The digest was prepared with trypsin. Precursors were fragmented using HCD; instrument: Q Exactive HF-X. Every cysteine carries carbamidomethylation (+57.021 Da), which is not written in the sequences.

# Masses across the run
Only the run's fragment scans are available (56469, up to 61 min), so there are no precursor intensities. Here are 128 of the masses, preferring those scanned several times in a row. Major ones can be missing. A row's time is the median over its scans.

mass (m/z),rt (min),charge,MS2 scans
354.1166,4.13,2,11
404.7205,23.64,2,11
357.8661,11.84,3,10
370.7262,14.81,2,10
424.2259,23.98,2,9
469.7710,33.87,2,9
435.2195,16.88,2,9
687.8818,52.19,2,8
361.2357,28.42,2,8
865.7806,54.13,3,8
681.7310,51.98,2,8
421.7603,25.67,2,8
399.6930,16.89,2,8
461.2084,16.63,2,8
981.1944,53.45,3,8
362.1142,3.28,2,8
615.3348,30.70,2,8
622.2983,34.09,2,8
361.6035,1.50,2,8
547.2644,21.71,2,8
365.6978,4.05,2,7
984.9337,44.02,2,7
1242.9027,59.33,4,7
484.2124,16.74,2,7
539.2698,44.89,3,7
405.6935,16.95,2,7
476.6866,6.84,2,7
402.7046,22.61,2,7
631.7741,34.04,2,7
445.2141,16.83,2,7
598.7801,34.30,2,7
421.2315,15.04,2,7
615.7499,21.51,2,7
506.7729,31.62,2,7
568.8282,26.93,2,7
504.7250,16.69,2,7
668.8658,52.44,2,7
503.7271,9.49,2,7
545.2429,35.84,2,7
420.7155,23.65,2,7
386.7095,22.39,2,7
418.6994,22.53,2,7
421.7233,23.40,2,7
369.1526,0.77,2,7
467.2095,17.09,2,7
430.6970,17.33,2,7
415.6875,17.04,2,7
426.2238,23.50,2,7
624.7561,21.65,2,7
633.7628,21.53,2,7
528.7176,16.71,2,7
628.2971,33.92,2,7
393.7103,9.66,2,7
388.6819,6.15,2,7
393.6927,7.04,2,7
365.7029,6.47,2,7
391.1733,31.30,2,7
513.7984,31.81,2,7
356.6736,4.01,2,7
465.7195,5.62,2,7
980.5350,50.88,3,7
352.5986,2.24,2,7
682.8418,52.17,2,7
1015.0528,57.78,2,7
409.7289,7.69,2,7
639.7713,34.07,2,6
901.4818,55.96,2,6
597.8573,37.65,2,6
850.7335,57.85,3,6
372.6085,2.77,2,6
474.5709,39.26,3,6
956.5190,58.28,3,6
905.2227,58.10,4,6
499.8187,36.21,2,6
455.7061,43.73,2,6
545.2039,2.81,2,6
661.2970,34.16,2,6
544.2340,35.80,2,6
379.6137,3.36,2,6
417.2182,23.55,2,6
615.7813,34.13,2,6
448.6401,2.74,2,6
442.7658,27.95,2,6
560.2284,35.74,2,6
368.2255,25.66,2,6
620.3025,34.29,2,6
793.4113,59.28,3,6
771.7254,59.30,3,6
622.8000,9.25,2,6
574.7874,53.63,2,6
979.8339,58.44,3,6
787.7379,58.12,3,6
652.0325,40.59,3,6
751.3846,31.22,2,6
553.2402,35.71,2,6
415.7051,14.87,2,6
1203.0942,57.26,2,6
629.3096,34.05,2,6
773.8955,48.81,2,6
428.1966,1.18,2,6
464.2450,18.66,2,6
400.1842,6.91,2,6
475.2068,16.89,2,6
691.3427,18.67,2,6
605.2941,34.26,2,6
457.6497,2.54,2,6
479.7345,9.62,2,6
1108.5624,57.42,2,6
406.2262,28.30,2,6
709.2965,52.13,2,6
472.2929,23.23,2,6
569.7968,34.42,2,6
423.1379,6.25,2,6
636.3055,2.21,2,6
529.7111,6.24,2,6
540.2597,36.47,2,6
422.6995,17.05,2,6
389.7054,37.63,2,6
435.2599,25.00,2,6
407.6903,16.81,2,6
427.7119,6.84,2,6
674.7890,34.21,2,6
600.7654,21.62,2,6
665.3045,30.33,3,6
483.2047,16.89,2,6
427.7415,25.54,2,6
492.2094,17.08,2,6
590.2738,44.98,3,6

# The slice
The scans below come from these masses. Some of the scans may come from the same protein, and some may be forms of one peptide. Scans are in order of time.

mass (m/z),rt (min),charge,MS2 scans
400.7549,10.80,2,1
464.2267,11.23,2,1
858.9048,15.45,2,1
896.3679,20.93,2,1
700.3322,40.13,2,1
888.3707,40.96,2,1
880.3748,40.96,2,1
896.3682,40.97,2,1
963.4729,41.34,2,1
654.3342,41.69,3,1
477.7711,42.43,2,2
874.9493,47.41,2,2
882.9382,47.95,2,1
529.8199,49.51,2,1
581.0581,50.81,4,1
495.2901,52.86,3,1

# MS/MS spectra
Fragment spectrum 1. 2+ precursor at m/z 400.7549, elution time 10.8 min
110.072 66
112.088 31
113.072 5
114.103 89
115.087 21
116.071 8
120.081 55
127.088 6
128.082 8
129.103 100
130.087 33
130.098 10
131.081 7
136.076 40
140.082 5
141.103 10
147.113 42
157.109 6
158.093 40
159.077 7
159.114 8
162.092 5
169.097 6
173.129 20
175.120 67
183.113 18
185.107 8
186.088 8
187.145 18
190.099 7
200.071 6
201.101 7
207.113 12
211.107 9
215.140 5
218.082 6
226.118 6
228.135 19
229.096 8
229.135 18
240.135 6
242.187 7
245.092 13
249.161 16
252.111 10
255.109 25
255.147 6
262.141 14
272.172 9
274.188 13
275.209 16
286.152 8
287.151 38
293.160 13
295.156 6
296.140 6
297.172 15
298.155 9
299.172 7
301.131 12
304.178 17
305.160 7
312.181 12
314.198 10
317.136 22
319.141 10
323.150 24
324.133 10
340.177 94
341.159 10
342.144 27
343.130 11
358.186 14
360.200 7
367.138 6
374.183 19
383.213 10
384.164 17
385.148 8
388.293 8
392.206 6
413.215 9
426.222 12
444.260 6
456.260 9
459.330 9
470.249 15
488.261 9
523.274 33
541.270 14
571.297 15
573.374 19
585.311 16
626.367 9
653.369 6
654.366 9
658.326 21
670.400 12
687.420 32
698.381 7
Potential peptides: {"LNNALKK": "90%"}
Ions assigned: y1-18 at 129.103, y1 at 147.113, y1-17 at 130.087, y6 at 687.420, y5 at 573.374, b2 at 228.135, y2 at 275.209, b2-17 at 211.107, y4 at 459.330, b4 at 413.215, y3 at 388.293

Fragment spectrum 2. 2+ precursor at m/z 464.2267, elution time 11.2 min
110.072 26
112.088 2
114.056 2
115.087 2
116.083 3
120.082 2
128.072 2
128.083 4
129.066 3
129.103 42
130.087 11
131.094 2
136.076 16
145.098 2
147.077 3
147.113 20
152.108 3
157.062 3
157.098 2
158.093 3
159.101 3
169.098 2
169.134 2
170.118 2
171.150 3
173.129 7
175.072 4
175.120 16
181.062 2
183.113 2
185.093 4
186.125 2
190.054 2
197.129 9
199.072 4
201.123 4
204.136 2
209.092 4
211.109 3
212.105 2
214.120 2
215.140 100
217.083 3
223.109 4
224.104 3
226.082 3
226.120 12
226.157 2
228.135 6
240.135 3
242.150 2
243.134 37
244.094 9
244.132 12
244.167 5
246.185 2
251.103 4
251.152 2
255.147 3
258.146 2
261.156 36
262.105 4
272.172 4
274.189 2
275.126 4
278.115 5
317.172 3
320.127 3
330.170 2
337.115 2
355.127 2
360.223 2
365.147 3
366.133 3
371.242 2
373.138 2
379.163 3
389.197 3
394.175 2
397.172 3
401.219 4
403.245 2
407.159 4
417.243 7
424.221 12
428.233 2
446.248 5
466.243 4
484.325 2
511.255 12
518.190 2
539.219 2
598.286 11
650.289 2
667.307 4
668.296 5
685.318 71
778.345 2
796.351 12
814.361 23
Potential peptides: {"LESSSYNK": "99%"}
Ions assigned: a2 at 215.140, y6 at 685.318, y1-18 at 129.103, b2 at 243.134, y2 at 261.156, y7 at 814.361, y1 at 147.113, immonium Y at 136.076, y2-17 at 244.132, y3 at 424.221, y7-18 at 796.351, y4 at 511.255, y5 at 598.286, y1-17 at 130.087, internal SSS-18 at 244.094, y6-17 at 668.296, internal YN at 278.115, internal SY-28 at 223.109, internal SY at 251.103, y6-18 at 667.307, internal ES-18 at 199.072, internal SS at 175.072, internal SSS at 262.105, internal SYN at 365.147, internal SS-18 at 157.062, internal SS-28 at 147.077, internal ES at 217.083, b3 at 330.170

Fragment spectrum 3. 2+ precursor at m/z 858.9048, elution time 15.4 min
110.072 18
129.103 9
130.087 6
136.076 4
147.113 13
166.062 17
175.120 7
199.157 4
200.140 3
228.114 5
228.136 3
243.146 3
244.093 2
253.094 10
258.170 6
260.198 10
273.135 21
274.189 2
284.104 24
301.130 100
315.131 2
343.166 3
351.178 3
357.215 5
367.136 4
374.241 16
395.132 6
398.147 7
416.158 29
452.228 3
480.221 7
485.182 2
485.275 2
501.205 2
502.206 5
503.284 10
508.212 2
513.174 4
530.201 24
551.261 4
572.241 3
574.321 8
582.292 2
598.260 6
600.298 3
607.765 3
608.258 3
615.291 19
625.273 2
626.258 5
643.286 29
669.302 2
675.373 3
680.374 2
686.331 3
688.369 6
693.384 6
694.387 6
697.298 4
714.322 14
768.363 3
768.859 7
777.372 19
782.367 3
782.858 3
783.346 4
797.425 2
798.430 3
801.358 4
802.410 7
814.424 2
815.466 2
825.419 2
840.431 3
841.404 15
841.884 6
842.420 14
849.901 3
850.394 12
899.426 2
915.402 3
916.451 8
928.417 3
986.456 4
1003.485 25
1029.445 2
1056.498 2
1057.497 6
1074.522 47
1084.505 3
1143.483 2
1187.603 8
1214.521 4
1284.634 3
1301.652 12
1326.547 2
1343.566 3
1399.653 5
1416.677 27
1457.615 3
Potential peptides: {"YHDNIASNNNAENLK": "99%"}
Ions assigned: b2 at 301.130, y10 at 1074.522, b3 at 416.158, b5 at 643.286, y13 at 1416.677, y9 at 1003.485, b4 at 530.201, a2 at 273.135, a5 at 615.291, y14(2+) at 777.372, immonium H at 110.072, y3 at 374.241, b6 at 714.322, y1 at 147.113, prec-17(2+) at 850.394, y12 at 1301.652, y4 at 503.284, y2 at 260.198, internal HD at 253.094, y1-18 at 129.103, y5 at 574.321, y11 at 1187.603, y8 at 916.451, y7 at 802.410, y14-17(2+) at 768.859, internal HDNI at 480.221, b3-18 at 398.147, y1-17 at 130.087, y10-17 at 1057.497, y6 at 688.369, y3-17 at 357.215, b5-17 at 626.258, y13-17 at 1399.653, a4 at 502.206, internal HDN at 367.136, b4-17 at 513.174, immonium Y at 136.076, b7 at 801.358, b6-17 at 697.298, b11 at 1214.521, y9-17 at 986.456, b7-18 at 783.346, b10(2+) at 572.241, b12 at 1343.566, b8 at 915.402, b11(2+) at 607.765, y14-18(2+) at 768.363, internal NI-28 at 200.140, y12-17 at 1284.634, prec-18(2+) at 849.901, a6 at 686.331, b13 at 1457.615, internal NI at 228.136, b10 at 1143.483, b9 at 1029.445, internal NAE at 315.131, y4-18 at 485.275, b5-18 at 625.273, internal EN at 244.093, y8-17 at 899.426, b12-17 at 1326.547

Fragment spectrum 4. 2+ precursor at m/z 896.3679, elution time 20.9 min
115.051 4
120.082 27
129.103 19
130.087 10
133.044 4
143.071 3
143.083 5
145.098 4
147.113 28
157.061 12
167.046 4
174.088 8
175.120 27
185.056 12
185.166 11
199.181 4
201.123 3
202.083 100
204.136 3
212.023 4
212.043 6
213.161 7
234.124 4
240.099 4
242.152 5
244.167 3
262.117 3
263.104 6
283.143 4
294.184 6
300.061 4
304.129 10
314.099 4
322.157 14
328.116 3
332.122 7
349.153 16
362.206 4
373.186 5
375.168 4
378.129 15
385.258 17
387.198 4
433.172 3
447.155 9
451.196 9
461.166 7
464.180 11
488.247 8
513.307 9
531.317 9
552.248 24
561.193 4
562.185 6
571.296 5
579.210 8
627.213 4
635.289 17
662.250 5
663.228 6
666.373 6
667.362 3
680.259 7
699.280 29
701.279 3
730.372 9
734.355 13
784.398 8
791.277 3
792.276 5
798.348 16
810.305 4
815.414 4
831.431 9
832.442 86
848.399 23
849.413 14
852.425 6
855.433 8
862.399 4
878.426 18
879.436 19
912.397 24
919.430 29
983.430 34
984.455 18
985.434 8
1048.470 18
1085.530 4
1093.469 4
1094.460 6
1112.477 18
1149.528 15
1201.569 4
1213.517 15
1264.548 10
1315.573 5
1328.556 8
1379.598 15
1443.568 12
Potential peptides: {"SNFDDTEANVM[+15.9949]TEM[+15.9949]R": "99%"}
Ions assigned: b2 at 202.083, y8 at 983.430, y5 at 699.280, y8-64 at 919.430, immonium F at 120.082, y1 at 175.120, y7 at 912.397, y4 at 552.248, y7-64 at 848.399, y9 at 1112.477, y5-64 at 635.289, y6 at 798.348, b3 at 349.153, y10-64 at 1149.528, internal FDD at 378.129, y10 at 1213.517, y2 at 322.157, y6-64 at 734.355, y12 at 1443.568, b2-17 at 185.056, b4 at 464.180, y11-64 at 1264.548, y3 at 451.196, b4-17 at 447.155, a2 at 174.088, y4-64 at 488.247, b5 at 579.210, y11 at 1328.556, b6 at 680.259, b3-17 at 332.122, internal FD at 263.104, y9-18 at 1094.460, b5-17 at 562.185, b6-17 at 663.228, b7-17 at 792.276, b6-18 at 662.250, b5-18 at 561.193, y3-64 at 387.198, b10 at 1093.469, b7-18 at 791.277

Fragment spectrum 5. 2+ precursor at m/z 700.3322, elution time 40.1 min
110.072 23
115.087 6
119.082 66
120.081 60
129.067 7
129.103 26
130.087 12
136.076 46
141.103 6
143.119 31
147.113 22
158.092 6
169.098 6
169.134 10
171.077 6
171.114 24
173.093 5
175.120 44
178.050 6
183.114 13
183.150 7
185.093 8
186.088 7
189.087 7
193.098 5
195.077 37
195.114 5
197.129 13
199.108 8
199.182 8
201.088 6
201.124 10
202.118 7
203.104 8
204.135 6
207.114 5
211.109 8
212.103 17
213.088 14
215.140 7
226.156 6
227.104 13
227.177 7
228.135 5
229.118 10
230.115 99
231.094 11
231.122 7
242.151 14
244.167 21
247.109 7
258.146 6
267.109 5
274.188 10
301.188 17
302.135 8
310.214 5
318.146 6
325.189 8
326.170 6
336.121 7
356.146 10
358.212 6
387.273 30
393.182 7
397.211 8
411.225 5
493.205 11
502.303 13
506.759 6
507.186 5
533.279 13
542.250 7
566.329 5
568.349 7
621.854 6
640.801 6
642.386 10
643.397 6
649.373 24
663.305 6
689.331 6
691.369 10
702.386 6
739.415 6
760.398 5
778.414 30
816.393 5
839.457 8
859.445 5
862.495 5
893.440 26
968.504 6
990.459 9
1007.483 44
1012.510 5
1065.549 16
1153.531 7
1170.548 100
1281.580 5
Potential peptides: {"TQYNDEFDLVR": "99%"}
Ions assigned: y9 at 1170.548, b2 at 230.115, immonium F at 120.081, immonium Y at 136.076, y1 at 175.120, y8 at 1007.483, y6 at 778.414, y3 at 387.273, y7 at 893.440, y5 at 649.373, b2-18 at 212.103, b2-17 at 213.088, y4 at 502.303, internal DL-28 at 201.124, y2 at 274.188, internal DL at 229.118, y8-17 at 990.459, y5(2+) at 325.189, a2 at 202.118, y9-17 at 1153.531, b3 at 393.182, y1-17 at 158.092, y10-18(2+) at 640.801, y6-18 at 760.398, y10-17 at 1281.580

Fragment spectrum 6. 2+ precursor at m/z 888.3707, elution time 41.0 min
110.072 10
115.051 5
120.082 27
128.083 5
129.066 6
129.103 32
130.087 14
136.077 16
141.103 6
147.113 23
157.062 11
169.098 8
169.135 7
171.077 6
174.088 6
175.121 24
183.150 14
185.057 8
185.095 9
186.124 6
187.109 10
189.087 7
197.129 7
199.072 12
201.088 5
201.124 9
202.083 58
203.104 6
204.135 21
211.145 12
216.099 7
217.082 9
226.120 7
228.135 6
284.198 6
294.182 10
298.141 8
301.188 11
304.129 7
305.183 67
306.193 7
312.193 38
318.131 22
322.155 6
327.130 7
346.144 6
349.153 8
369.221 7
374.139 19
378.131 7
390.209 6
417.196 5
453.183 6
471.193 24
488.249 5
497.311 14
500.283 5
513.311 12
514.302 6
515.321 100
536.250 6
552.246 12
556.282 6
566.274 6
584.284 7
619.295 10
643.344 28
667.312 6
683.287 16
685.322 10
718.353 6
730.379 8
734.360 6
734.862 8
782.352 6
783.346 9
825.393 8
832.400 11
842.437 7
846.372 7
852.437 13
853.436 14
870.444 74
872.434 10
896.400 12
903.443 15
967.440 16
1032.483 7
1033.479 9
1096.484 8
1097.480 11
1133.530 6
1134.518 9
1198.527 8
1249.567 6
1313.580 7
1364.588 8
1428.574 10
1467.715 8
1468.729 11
Against scan 4, the neutral mass is about 15.99 Da lighter. Shared peaks include scan 4's b2, b3, y1, y2 and y4. Shifted by that mass: that scan's y5 to 683.287, y6 to 782.352, y7 to 896.400, y8 to 967.440, y9 to 1096.484.
Potential peptides: {"SNFDDTEANVMTEM[+15.9949]R": "95%"}
Ions assigned: b2 at 202.083, immonium F at 120.082, y1 at 175.121, y5 at 683.287, y8 at 967.440, y8-64 at 903.443, y4 at 552.246, y7 at 896.400, y7-64 at 832.400, y9 iso1 at 1097.480, y9-64 iso1 at 1033.479, b3 at 349.153, y9 at 1096.484, b2-17 at 185.057, y9-64 at 1032.483, y10-64 at 1133.530, y6-64 at 718.353, y6 at 782.352, a2 at 174.088, y2 at 322.155, y4-64 at 488.249

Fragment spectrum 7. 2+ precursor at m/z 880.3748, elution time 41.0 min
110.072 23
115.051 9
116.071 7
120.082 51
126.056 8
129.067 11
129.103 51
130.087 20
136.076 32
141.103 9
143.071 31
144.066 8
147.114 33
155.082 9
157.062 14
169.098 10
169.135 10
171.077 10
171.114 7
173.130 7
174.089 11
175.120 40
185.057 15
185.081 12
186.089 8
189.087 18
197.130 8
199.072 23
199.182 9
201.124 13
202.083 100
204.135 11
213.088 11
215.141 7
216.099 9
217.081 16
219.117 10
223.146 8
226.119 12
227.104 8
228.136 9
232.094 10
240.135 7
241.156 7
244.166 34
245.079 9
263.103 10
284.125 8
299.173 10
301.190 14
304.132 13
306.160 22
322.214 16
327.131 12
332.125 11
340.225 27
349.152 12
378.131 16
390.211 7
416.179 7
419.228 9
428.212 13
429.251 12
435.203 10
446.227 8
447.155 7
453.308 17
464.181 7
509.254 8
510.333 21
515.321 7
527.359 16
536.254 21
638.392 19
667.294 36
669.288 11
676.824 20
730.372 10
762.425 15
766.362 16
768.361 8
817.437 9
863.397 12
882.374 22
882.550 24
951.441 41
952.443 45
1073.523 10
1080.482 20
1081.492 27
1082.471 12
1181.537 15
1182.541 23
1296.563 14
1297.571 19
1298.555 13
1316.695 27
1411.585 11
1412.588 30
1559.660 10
Against scan 6, the neutral mass is about 15.99 Da lighter. Shared peaks include scan 6's b2, b3 and y1. Moved by the same mass: that scan's y2 to 306.160, y4 to 536.254, y5 to 667.294, y6 to 766.362, y8 to 951.441.
Potential peptides: {"SNFDDTEANVMTEMR": "99%"}
Ions assigned: b2 at 202.083, immonium F at 120.082, y8 iso1 at 952.443, y8 at 951.441, y1 at 175.120, y5 at 667.294, y2 at 306.160, y4 at 536.254, y9 at 1080.482, y11 iso1 at 1297.571, y6 at 766.362, internal FDD at 378.131, b2-17 at 185.057, y10 at 1181.537, y11 at 1296.563, b3 at 349.152, b3-17 at 332.125, y12 at 1411.585, a2 at 174.089, y3 at 435.203, b4-17 at 447.155, b4 at 464.181, internal TEAN at 416.179

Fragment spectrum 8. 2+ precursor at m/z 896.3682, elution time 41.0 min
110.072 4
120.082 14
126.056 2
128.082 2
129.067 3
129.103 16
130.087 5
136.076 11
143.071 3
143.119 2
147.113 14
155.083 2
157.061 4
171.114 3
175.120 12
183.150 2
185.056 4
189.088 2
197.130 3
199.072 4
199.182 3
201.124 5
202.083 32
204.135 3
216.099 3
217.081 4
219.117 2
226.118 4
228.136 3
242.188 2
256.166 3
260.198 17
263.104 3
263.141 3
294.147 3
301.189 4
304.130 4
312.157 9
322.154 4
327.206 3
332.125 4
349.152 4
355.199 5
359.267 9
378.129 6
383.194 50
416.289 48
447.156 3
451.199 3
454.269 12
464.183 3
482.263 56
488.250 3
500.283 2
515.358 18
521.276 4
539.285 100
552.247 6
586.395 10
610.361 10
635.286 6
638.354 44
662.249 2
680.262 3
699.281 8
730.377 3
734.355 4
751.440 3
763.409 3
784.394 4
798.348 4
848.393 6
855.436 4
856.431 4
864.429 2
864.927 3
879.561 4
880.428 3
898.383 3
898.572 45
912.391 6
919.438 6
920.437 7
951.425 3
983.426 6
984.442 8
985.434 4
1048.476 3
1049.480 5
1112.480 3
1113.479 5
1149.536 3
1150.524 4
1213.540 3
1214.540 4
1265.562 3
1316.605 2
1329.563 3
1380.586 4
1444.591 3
The same precursor as scan 4, but 20 min later. Recurring here: scan 4's y3, y4, y5, y6, y7, y8, y9 and y10.
Potential peptides: {"SNFDDTEANVM[+15.9949]TEM[+15.9949]R": "99%"}
Ions assigned: b2 at 202.083, immonium F at 120.082, y1 at 175.120, y5 at 699.281, y8-64 iso1 at 920.437, y4 at 552.247, y5-64 at 635.286, y8 at 983.426, y8-64 at 919.438, y7 at 912.391, y7-64 at 848.393, y6 at 798.348, b3 at 349.152, b2-17 at 185.056, y2 at 322.154, b3-17 at 332.125, y10 iso1 at 1214.540, y6-64 at 734.355, y9 at 1112.480, y9-64 at 1048.476, b4-17 at 447.156, y3 at 451.199, y10 at 1213.540, b4 at 464.183, y4-64 at 488.250, b6 at 680.262, b6-18 at 662.249

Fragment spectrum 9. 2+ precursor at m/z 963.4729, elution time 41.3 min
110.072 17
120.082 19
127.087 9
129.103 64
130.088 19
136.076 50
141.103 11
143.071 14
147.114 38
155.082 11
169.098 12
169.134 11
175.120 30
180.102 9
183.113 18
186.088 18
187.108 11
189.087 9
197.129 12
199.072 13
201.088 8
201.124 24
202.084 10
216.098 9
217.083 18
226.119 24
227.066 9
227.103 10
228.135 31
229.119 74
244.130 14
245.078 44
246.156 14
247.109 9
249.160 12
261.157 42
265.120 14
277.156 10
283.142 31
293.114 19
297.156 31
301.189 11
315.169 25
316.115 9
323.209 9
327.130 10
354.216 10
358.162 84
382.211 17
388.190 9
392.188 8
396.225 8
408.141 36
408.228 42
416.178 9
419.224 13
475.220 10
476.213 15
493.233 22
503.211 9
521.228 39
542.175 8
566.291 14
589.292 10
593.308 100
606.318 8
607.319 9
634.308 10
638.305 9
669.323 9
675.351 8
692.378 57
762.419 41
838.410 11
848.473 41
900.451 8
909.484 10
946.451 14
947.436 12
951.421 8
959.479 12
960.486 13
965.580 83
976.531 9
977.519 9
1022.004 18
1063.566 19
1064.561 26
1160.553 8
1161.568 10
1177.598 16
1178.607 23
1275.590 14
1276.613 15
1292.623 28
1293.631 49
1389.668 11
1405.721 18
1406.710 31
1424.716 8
Potential peptides: {"LDEYLDNSQGVVGQFNK": "99%"}
Ions assigned: y5 at 593.308, b3 at 358.162, b2 at 229.119, y1-18 at 129.103, y6 at 692.378, immonium Y at 136.076, y3 at 408.228, y2 at 261.157, y8 at 848.473, b4 at 521.228, y1 at 147.114, internal DEY at 408.141, y12 at 1292.623, a2 at 201.124, y11 iso1 at 1178.607, a4 at 493.233, y1-17 at 130.088, y10 at 1063.566, immonium F at 120.082, y13 at 1405.721, y11 at 1177.598, y2-17 at 244.130, y12-17 at 1275.590, b5 at 634.308, y12-17(2+) at 638.305, b4-18 at 503.211, y9 at 976.531, internal YLD at 392.188, y6-17 at 675.351, y11-17 at 1160.553, a5 at 606.318

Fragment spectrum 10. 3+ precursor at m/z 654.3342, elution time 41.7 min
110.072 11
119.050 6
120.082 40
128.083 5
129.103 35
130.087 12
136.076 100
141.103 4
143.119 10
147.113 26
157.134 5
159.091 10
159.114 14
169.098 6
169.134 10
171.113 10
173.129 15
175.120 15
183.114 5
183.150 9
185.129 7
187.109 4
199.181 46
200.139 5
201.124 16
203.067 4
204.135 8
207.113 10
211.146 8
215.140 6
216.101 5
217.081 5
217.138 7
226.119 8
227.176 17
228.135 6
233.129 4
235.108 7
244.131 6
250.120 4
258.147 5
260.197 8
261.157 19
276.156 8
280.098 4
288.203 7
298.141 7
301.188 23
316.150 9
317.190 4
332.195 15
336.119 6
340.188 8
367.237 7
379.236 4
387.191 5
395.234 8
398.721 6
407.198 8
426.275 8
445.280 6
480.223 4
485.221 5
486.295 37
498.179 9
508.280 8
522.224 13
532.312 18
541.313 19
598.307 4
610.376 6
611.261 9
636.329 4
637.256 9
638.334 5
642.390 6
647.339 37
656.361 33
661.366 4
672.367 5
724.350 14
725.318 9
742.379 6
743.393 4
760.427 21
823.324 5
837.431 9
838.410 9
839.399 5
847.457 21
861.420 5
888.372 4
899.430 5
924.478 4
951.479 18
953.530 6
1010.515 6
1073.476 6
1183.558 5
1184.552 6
Potential peptides: {"IIMNHDINYSIDSLANK": "99%"}
Ions assigned: immonium Y at 136.076, a2 at 199.181, y6 at 647.339, y1-18 at 129.103, y1 at 147.113, y7 at 760.427, y8 at 847.457, y2 at 261.157, b8 at 951.479, y5 at 532.312, b2 at 227.176, y3 at 332.195, b6 at 724.350, y1-17 at 130.087, immonium H at 110.072, internal MNHD at 498.179, b7 at 837.431, internal SID at 316.150, internal SID-18 at 298.141, b10-17 at 1184.552, y2-17 at 244.131, y9 at 1010.515, y4 at 445.280, y5-17(2+) at 258.147, internal DSLA at 387.191, b16-17(2+) at 899.430, b10-18 at 1183.558, y7-17 at 743.393, internal NHDI at 480.223

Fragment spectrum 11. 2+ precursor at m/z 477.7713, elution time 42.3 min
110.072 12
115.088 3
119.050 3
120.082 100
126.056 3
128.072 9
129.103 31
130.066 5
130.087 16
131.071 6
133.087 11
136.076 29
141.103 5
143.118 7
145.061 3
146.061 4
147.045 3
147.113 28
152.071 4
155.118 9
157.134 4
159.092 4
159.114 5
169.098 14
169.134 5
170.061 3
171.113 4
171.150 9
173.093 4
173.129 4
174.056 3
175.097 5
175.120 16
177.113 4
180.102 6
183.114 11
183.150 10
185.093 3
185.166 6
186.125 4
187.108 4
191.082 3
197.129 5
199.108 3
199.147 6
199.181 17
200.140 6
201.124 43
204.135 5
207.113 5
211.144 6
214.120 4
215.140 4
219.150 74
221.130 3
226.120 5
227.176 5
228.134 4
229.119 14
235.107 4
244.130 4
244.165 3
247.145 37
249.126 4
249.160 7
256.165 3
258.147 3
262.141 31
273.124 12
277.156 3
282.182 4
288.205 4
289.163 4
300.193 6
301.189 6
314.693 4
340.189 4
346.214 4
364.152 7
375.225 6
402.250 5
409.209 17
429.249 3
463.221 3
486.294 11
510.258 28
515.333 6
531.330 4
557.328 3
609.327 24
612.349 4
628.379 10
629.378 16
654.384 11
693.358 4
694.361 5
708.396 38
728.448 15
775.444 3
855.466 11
Potential peptides: {"VFVVTFDK": "99%"}
Ions assigned: immonium F at 120.082, a2 at 219.150, internal VT at 201.124, y6 at 708.396, b2 at 247.145, y2 at 262.141, y1-18 at 129.103, y1 at 147.113, y4 at 510.258, y5 at 609.327, y3 at 409.209, y1-17 at 130.087, internal VT-18 at 183.114, y7 at 855.466, internal VV-28 at 171.150, internal TFD at 364.152, internal VV at 199.147, internal VVT at 300.193, y2-18 at 244.130, internal VVT-18 at 282.182, b3 at 346.214, internal TF at 249.126, internal VT-28 at 173.129, internal TF-28 at 221.130, internal VTFD at 463.221

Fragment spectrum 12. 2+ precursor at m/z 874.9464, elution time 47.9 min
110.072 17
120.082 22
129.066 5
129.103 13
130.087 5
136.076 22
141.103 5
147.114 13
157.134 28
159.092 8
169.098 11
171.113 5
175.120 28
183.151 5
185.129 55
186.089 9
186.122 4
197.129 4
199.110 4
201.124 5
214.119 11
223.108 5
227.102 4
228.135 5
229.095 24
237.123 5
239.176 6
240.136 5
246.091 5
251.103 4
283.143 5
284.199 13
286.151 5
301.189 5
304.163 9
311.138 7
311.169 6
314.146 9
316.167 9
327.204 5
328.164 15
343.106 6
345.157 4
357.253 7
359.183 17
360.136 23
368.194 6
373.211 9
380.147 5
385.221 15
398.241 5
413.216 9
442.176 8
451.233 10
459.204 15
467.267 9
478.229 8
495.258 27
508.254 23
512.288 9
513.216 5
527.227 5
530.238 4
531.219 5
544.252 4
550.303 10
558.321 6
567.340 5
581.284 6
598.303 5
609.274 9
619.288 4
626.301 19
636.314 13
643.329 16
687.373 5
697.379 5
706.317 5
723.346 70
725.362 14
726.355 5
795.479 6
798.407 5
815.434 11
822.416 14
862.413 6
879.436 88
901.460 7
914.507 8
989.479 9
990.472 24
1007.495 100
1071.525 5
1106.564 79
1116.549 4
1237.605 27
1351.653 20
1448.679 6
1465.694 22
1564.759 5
Potential peptides: {"ALVNNMVQGVSQGFER": "99%"}
Ions assigned: y9 at 1007.495, y8 at 879.436, y10 at 1106.564, y6 at 723.346, b2 at 185.129, a2 at 157.134, y1 at 175.120, y11 at 1237.605, b5-17 at 495.258, y9-17 at 990.472, internal NN at 229.095, y4 at 508.254, internal NNM at 360.136, immonium F at 120.082, y13 at 1465.694, y12 at 1351.653, b6-17 at 626.301, b6 at 643.329, internal VNN at 328.164, internal VNNM at 459.204, y7 at 822.416, b7-17 at 725.362, y5 at 636.314, b3 at 284.199, internal VN at 214.119, y3 at 451.233, y9-18 at 989.479, b5 at 512.288, y2 at 304.163, internal QG at 186.089, y8-17 at 862.413, y13-17 at 1448.679, b4 at 398.241, y6-17 at 706.317, y2-18 at 286.151, internal VQ at 228.135, internal NM at 246.091, y14 at 1564.759, internal LVN at 327.204, y5-17 at 619.288

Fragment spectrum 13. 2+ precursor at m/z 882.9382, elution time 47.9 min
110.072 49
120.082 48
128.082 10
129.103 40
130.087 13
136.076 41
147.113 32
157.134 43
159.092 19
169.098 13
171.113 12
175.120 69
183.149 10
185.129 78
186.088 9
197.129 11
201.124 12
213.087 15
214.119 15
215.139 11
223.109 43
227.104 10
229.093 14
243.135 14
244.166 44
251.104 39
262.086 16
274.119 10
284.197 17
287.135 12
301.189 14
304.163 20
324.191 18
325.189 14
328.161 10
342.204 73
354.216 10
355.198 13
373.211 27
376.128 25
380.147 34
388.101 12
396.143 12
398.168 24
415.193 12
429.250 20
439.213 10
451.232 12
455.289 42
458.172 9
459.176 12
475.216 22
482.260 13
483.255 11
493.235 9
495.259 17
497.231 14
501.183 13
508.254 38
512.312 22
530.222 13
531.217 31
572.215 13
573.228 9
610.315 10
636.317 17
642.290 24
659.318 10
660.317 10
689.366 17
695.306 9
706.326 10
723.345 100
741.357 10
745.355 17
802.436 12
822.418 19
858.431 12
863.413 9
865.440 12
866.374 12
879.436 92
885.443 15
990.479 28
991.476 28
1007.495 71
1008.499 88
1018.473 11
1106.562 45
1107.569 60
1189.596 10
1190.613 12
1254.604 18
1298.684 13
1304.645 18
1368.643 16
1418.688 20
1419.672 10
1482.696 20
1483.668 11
Against scan 12, this peptide measures about 15.98 Da heavier. The peaks in common include scan 12's y3, y4, y5, y6, y7, y8, y9 and y10. Moved by the same mass: scan 12's b6 to 659.318.
Potential peptides: {"ALVNNM[+15.9949]VQGVSQGFER": "90%"}
Ions assigned: y6 at 723.345, y8 at 879.436, y9 iso1 at 1008.499, b2 at 185.129, y9 at 1007.495, y1 at 175.120, y10 iso1 at 1107.569, immonium F at 120.082, y10 at 1106.562, a2 at 157.134, y4 at 508.254, internal NNM[+15.9949] at 376.128, b6-17 at 642.290, y2 at 304.163, y7 at 822.418, y5 at 636.317, b5-17 at 495.259, b3 at 284.197, y3 at 451.232, y2-17 at 287.135, internal VNN at 328.161, y11-64 at 1189.596, b6 at 659.318, y6-17 at 706.326

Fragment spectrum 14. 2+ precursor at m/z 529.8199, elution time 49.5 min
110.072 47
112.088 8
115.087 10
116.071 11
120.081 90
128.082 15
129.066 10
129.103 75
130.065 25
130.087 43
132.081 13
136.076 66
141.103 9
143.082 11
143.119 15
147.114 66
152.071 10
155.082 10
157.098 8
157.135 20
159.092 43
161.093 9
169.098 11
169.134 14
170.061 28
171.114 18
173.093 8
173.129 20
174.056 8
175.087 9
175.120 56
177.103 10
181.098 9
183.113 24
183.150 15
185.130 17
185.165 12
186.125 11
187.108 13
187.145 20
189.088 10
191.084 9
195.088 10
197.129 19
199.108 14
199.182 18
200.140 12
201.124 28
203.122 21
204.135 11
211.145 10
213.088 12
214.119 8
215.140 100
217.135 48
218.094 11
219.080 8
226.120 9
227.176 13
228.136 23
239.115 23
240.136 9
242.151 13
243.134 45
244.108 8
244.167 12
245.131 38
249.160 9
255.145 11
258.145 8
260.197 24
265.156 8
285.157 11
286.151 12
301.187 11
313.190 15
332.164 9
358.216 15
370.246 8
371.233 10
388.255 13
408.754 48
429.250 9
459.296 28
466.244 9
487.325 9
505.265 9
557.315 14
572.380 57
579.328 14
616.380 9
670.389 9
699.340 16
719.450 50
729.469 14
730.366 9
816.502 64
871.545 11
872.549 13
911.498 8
Potential peptides: {"LEPFLAQLK": "99%"}
Ions assigned: a2 at 215.140, immonium F at 120.081, y1-18 at 129.103, y1 at 147.114, y7 at 816.502, y5 at 572.380, y6 at 719.450, y7(2+) at 408.754, b2 at 243.134, y1-17 at 130.087, y4 at 459.296, y2 at 260.197, internal LAQ at 313.190, internal PFL at 358.216, internal PFLAQ at 557.315, y3 at 388.255, y3-17 at 371.233, internal PFLA at 429.250, y3-18 at 370.246

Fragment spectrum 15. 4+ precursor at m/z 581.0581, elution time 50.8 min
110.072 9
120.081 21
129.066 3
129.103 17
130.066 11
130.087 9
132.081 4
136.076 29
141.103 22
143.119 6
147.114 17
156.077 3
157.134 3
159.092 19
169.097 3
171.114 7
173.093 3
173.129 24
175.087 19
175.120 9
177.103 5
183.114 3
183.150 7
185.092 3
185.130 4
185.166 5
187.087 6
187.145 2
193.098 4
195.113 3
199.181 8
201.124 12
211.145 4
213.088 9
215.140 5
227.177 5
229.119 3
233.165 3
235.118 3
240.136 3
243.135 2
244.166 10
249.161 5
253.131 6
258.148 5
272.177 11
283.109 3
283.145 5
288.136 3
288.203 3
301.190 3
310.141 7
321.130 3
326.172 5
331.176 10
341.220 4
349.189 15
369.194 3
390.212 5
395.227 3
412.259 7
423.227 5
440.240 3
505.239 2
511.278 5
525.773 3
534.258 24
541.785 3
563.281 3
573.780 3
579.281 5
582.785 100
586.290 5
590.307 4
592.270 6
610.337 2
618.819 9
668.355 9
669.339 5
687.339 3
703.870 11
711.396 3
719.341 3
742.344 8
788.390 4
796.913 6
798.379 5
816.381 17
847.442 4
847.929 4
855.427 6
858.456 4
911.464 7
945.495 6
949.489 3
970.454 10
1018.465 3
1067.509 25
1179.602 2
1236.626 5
Potential peptides: {"IWSLGATWAVGPHSFTVAHQR": "95%"}
Ions assigned: immonium F at 120.081, immonium W at 159.092, a2 at 272.177, y13(2+) at 703.870, y1 at 175.120, y11(2+) at 618.819, y12(2+) at 668.355, immonium H at 110.072, y17(2+) at 911.464, y14(2+) at 796.913, y8 at 945.495, y11 at 1236.626, internal PHSFTV at 669.339, internal SLG at 258.148, y4 at 511.278, y15(2+) at 847.442, y14-17(2+) at 788.390, y7 at 858.456, y10(2+) at 590.307, y3 at 440.240, y6 at 711.396, internal SLG-18 at 240.136, b3-18 at 369.194, y9(2+) at 541.785, y10 at 1179.602, y5 at 610.337

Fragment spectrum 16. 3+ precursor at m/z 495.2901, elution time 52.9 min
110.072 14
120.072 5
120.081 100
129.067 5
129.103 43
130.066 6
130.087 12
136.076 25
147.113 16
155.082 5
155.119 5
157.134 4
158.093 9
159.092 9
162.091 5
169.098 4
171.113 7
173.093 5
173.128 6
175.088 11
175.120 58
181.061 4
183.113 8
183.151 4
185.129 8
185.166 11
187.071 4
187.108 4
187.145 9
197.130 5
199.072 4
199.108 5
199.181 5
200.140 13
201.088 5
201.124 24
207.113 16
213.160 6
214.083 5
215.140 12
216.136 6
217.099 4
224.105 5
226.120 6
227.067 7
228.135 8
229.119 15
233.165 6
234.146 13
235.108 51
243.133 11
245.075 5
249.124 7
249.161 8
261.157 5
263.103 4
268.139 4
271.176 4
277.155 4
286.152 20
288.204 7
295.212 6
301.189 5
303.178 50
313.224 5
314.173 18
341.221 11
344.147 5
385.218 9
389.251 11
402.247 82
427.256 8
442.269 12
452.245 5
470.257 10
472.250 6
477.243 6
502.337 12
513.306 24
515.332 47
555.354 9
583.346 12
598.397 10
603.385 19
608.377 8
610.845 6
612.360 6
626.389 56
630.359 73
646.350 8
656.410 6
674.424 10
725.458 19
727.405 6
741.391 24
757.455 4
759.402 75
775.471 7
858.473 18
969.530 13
Potential peptides: {"AKLEALVEDLVQR": "99%"}
Ions assigned: y3 at 402.247, y6 at 759.402, y5 at 630.359, y1 at 175.120, b6 at 626.389, y2 at 303.178, y4 at 515.332, b5 at 513.306, internal VE-28 at 201.124, y6-18 at 741.391, y2-17 at 286.152, b7 at 725.458, internal LEA at 314.173, y7 at 858.473, internal VE at 229.119, b9 at 969.530, b2 at 200.140, internal LE-28 at 215.140, b4 at 442.269, internal LV-28 at 185.166, internal LE at 243.133, internal LVQ at 341.221, a6 at 598.397, y1-17 at 158.093, y3-17 at 385.218, internal AL at 185.129, internal LEAL at 427.256, b6-18 at 608.377, b2-17 at 183.113, internal VQ at 228.135, internal LV at 213.160, b3-18 at 295.212, internal EA at 201.088, internal VED at 344.147, b3 at 313.224, internal EA-28 at 173.093, internal AL-28 at 157.134

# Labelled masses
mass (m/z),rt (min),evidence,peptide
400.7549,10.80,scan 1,LNNALKK
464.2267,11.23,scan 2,LESSSYNK
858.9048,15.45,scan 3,YHDNIASNNNAENLK
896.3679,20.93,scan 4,SNFDDTEANVM[+15.9949]TEM[+15.9949]R
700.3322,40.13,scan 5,TQYNDEFDLVR
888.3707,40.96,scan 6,SNFDDTEANVMTEM[+15.9949]R
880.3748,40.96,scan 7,SNFDDTEANVMTEMR
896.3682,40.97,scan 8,SNFDDTEANVM[+15.9949]TEM[+15.9949]R
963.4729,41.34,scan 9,LDEYLDNSQGVVGQFNK
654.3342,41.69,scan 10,IIMNHDINYSIDSLANK
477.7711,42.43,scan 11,VFVVTFDK
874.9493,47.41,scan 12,ALVNNMVQGVSQGFER
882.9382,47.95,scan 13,ALVNNM[+15.9949]VQGVSQGFER
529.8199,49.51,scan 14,LEPFLAQLK
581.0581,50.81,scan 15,IWSLGATWAVGPHSFTVAHQR
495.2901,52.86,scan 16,AKLEALVEDLVQR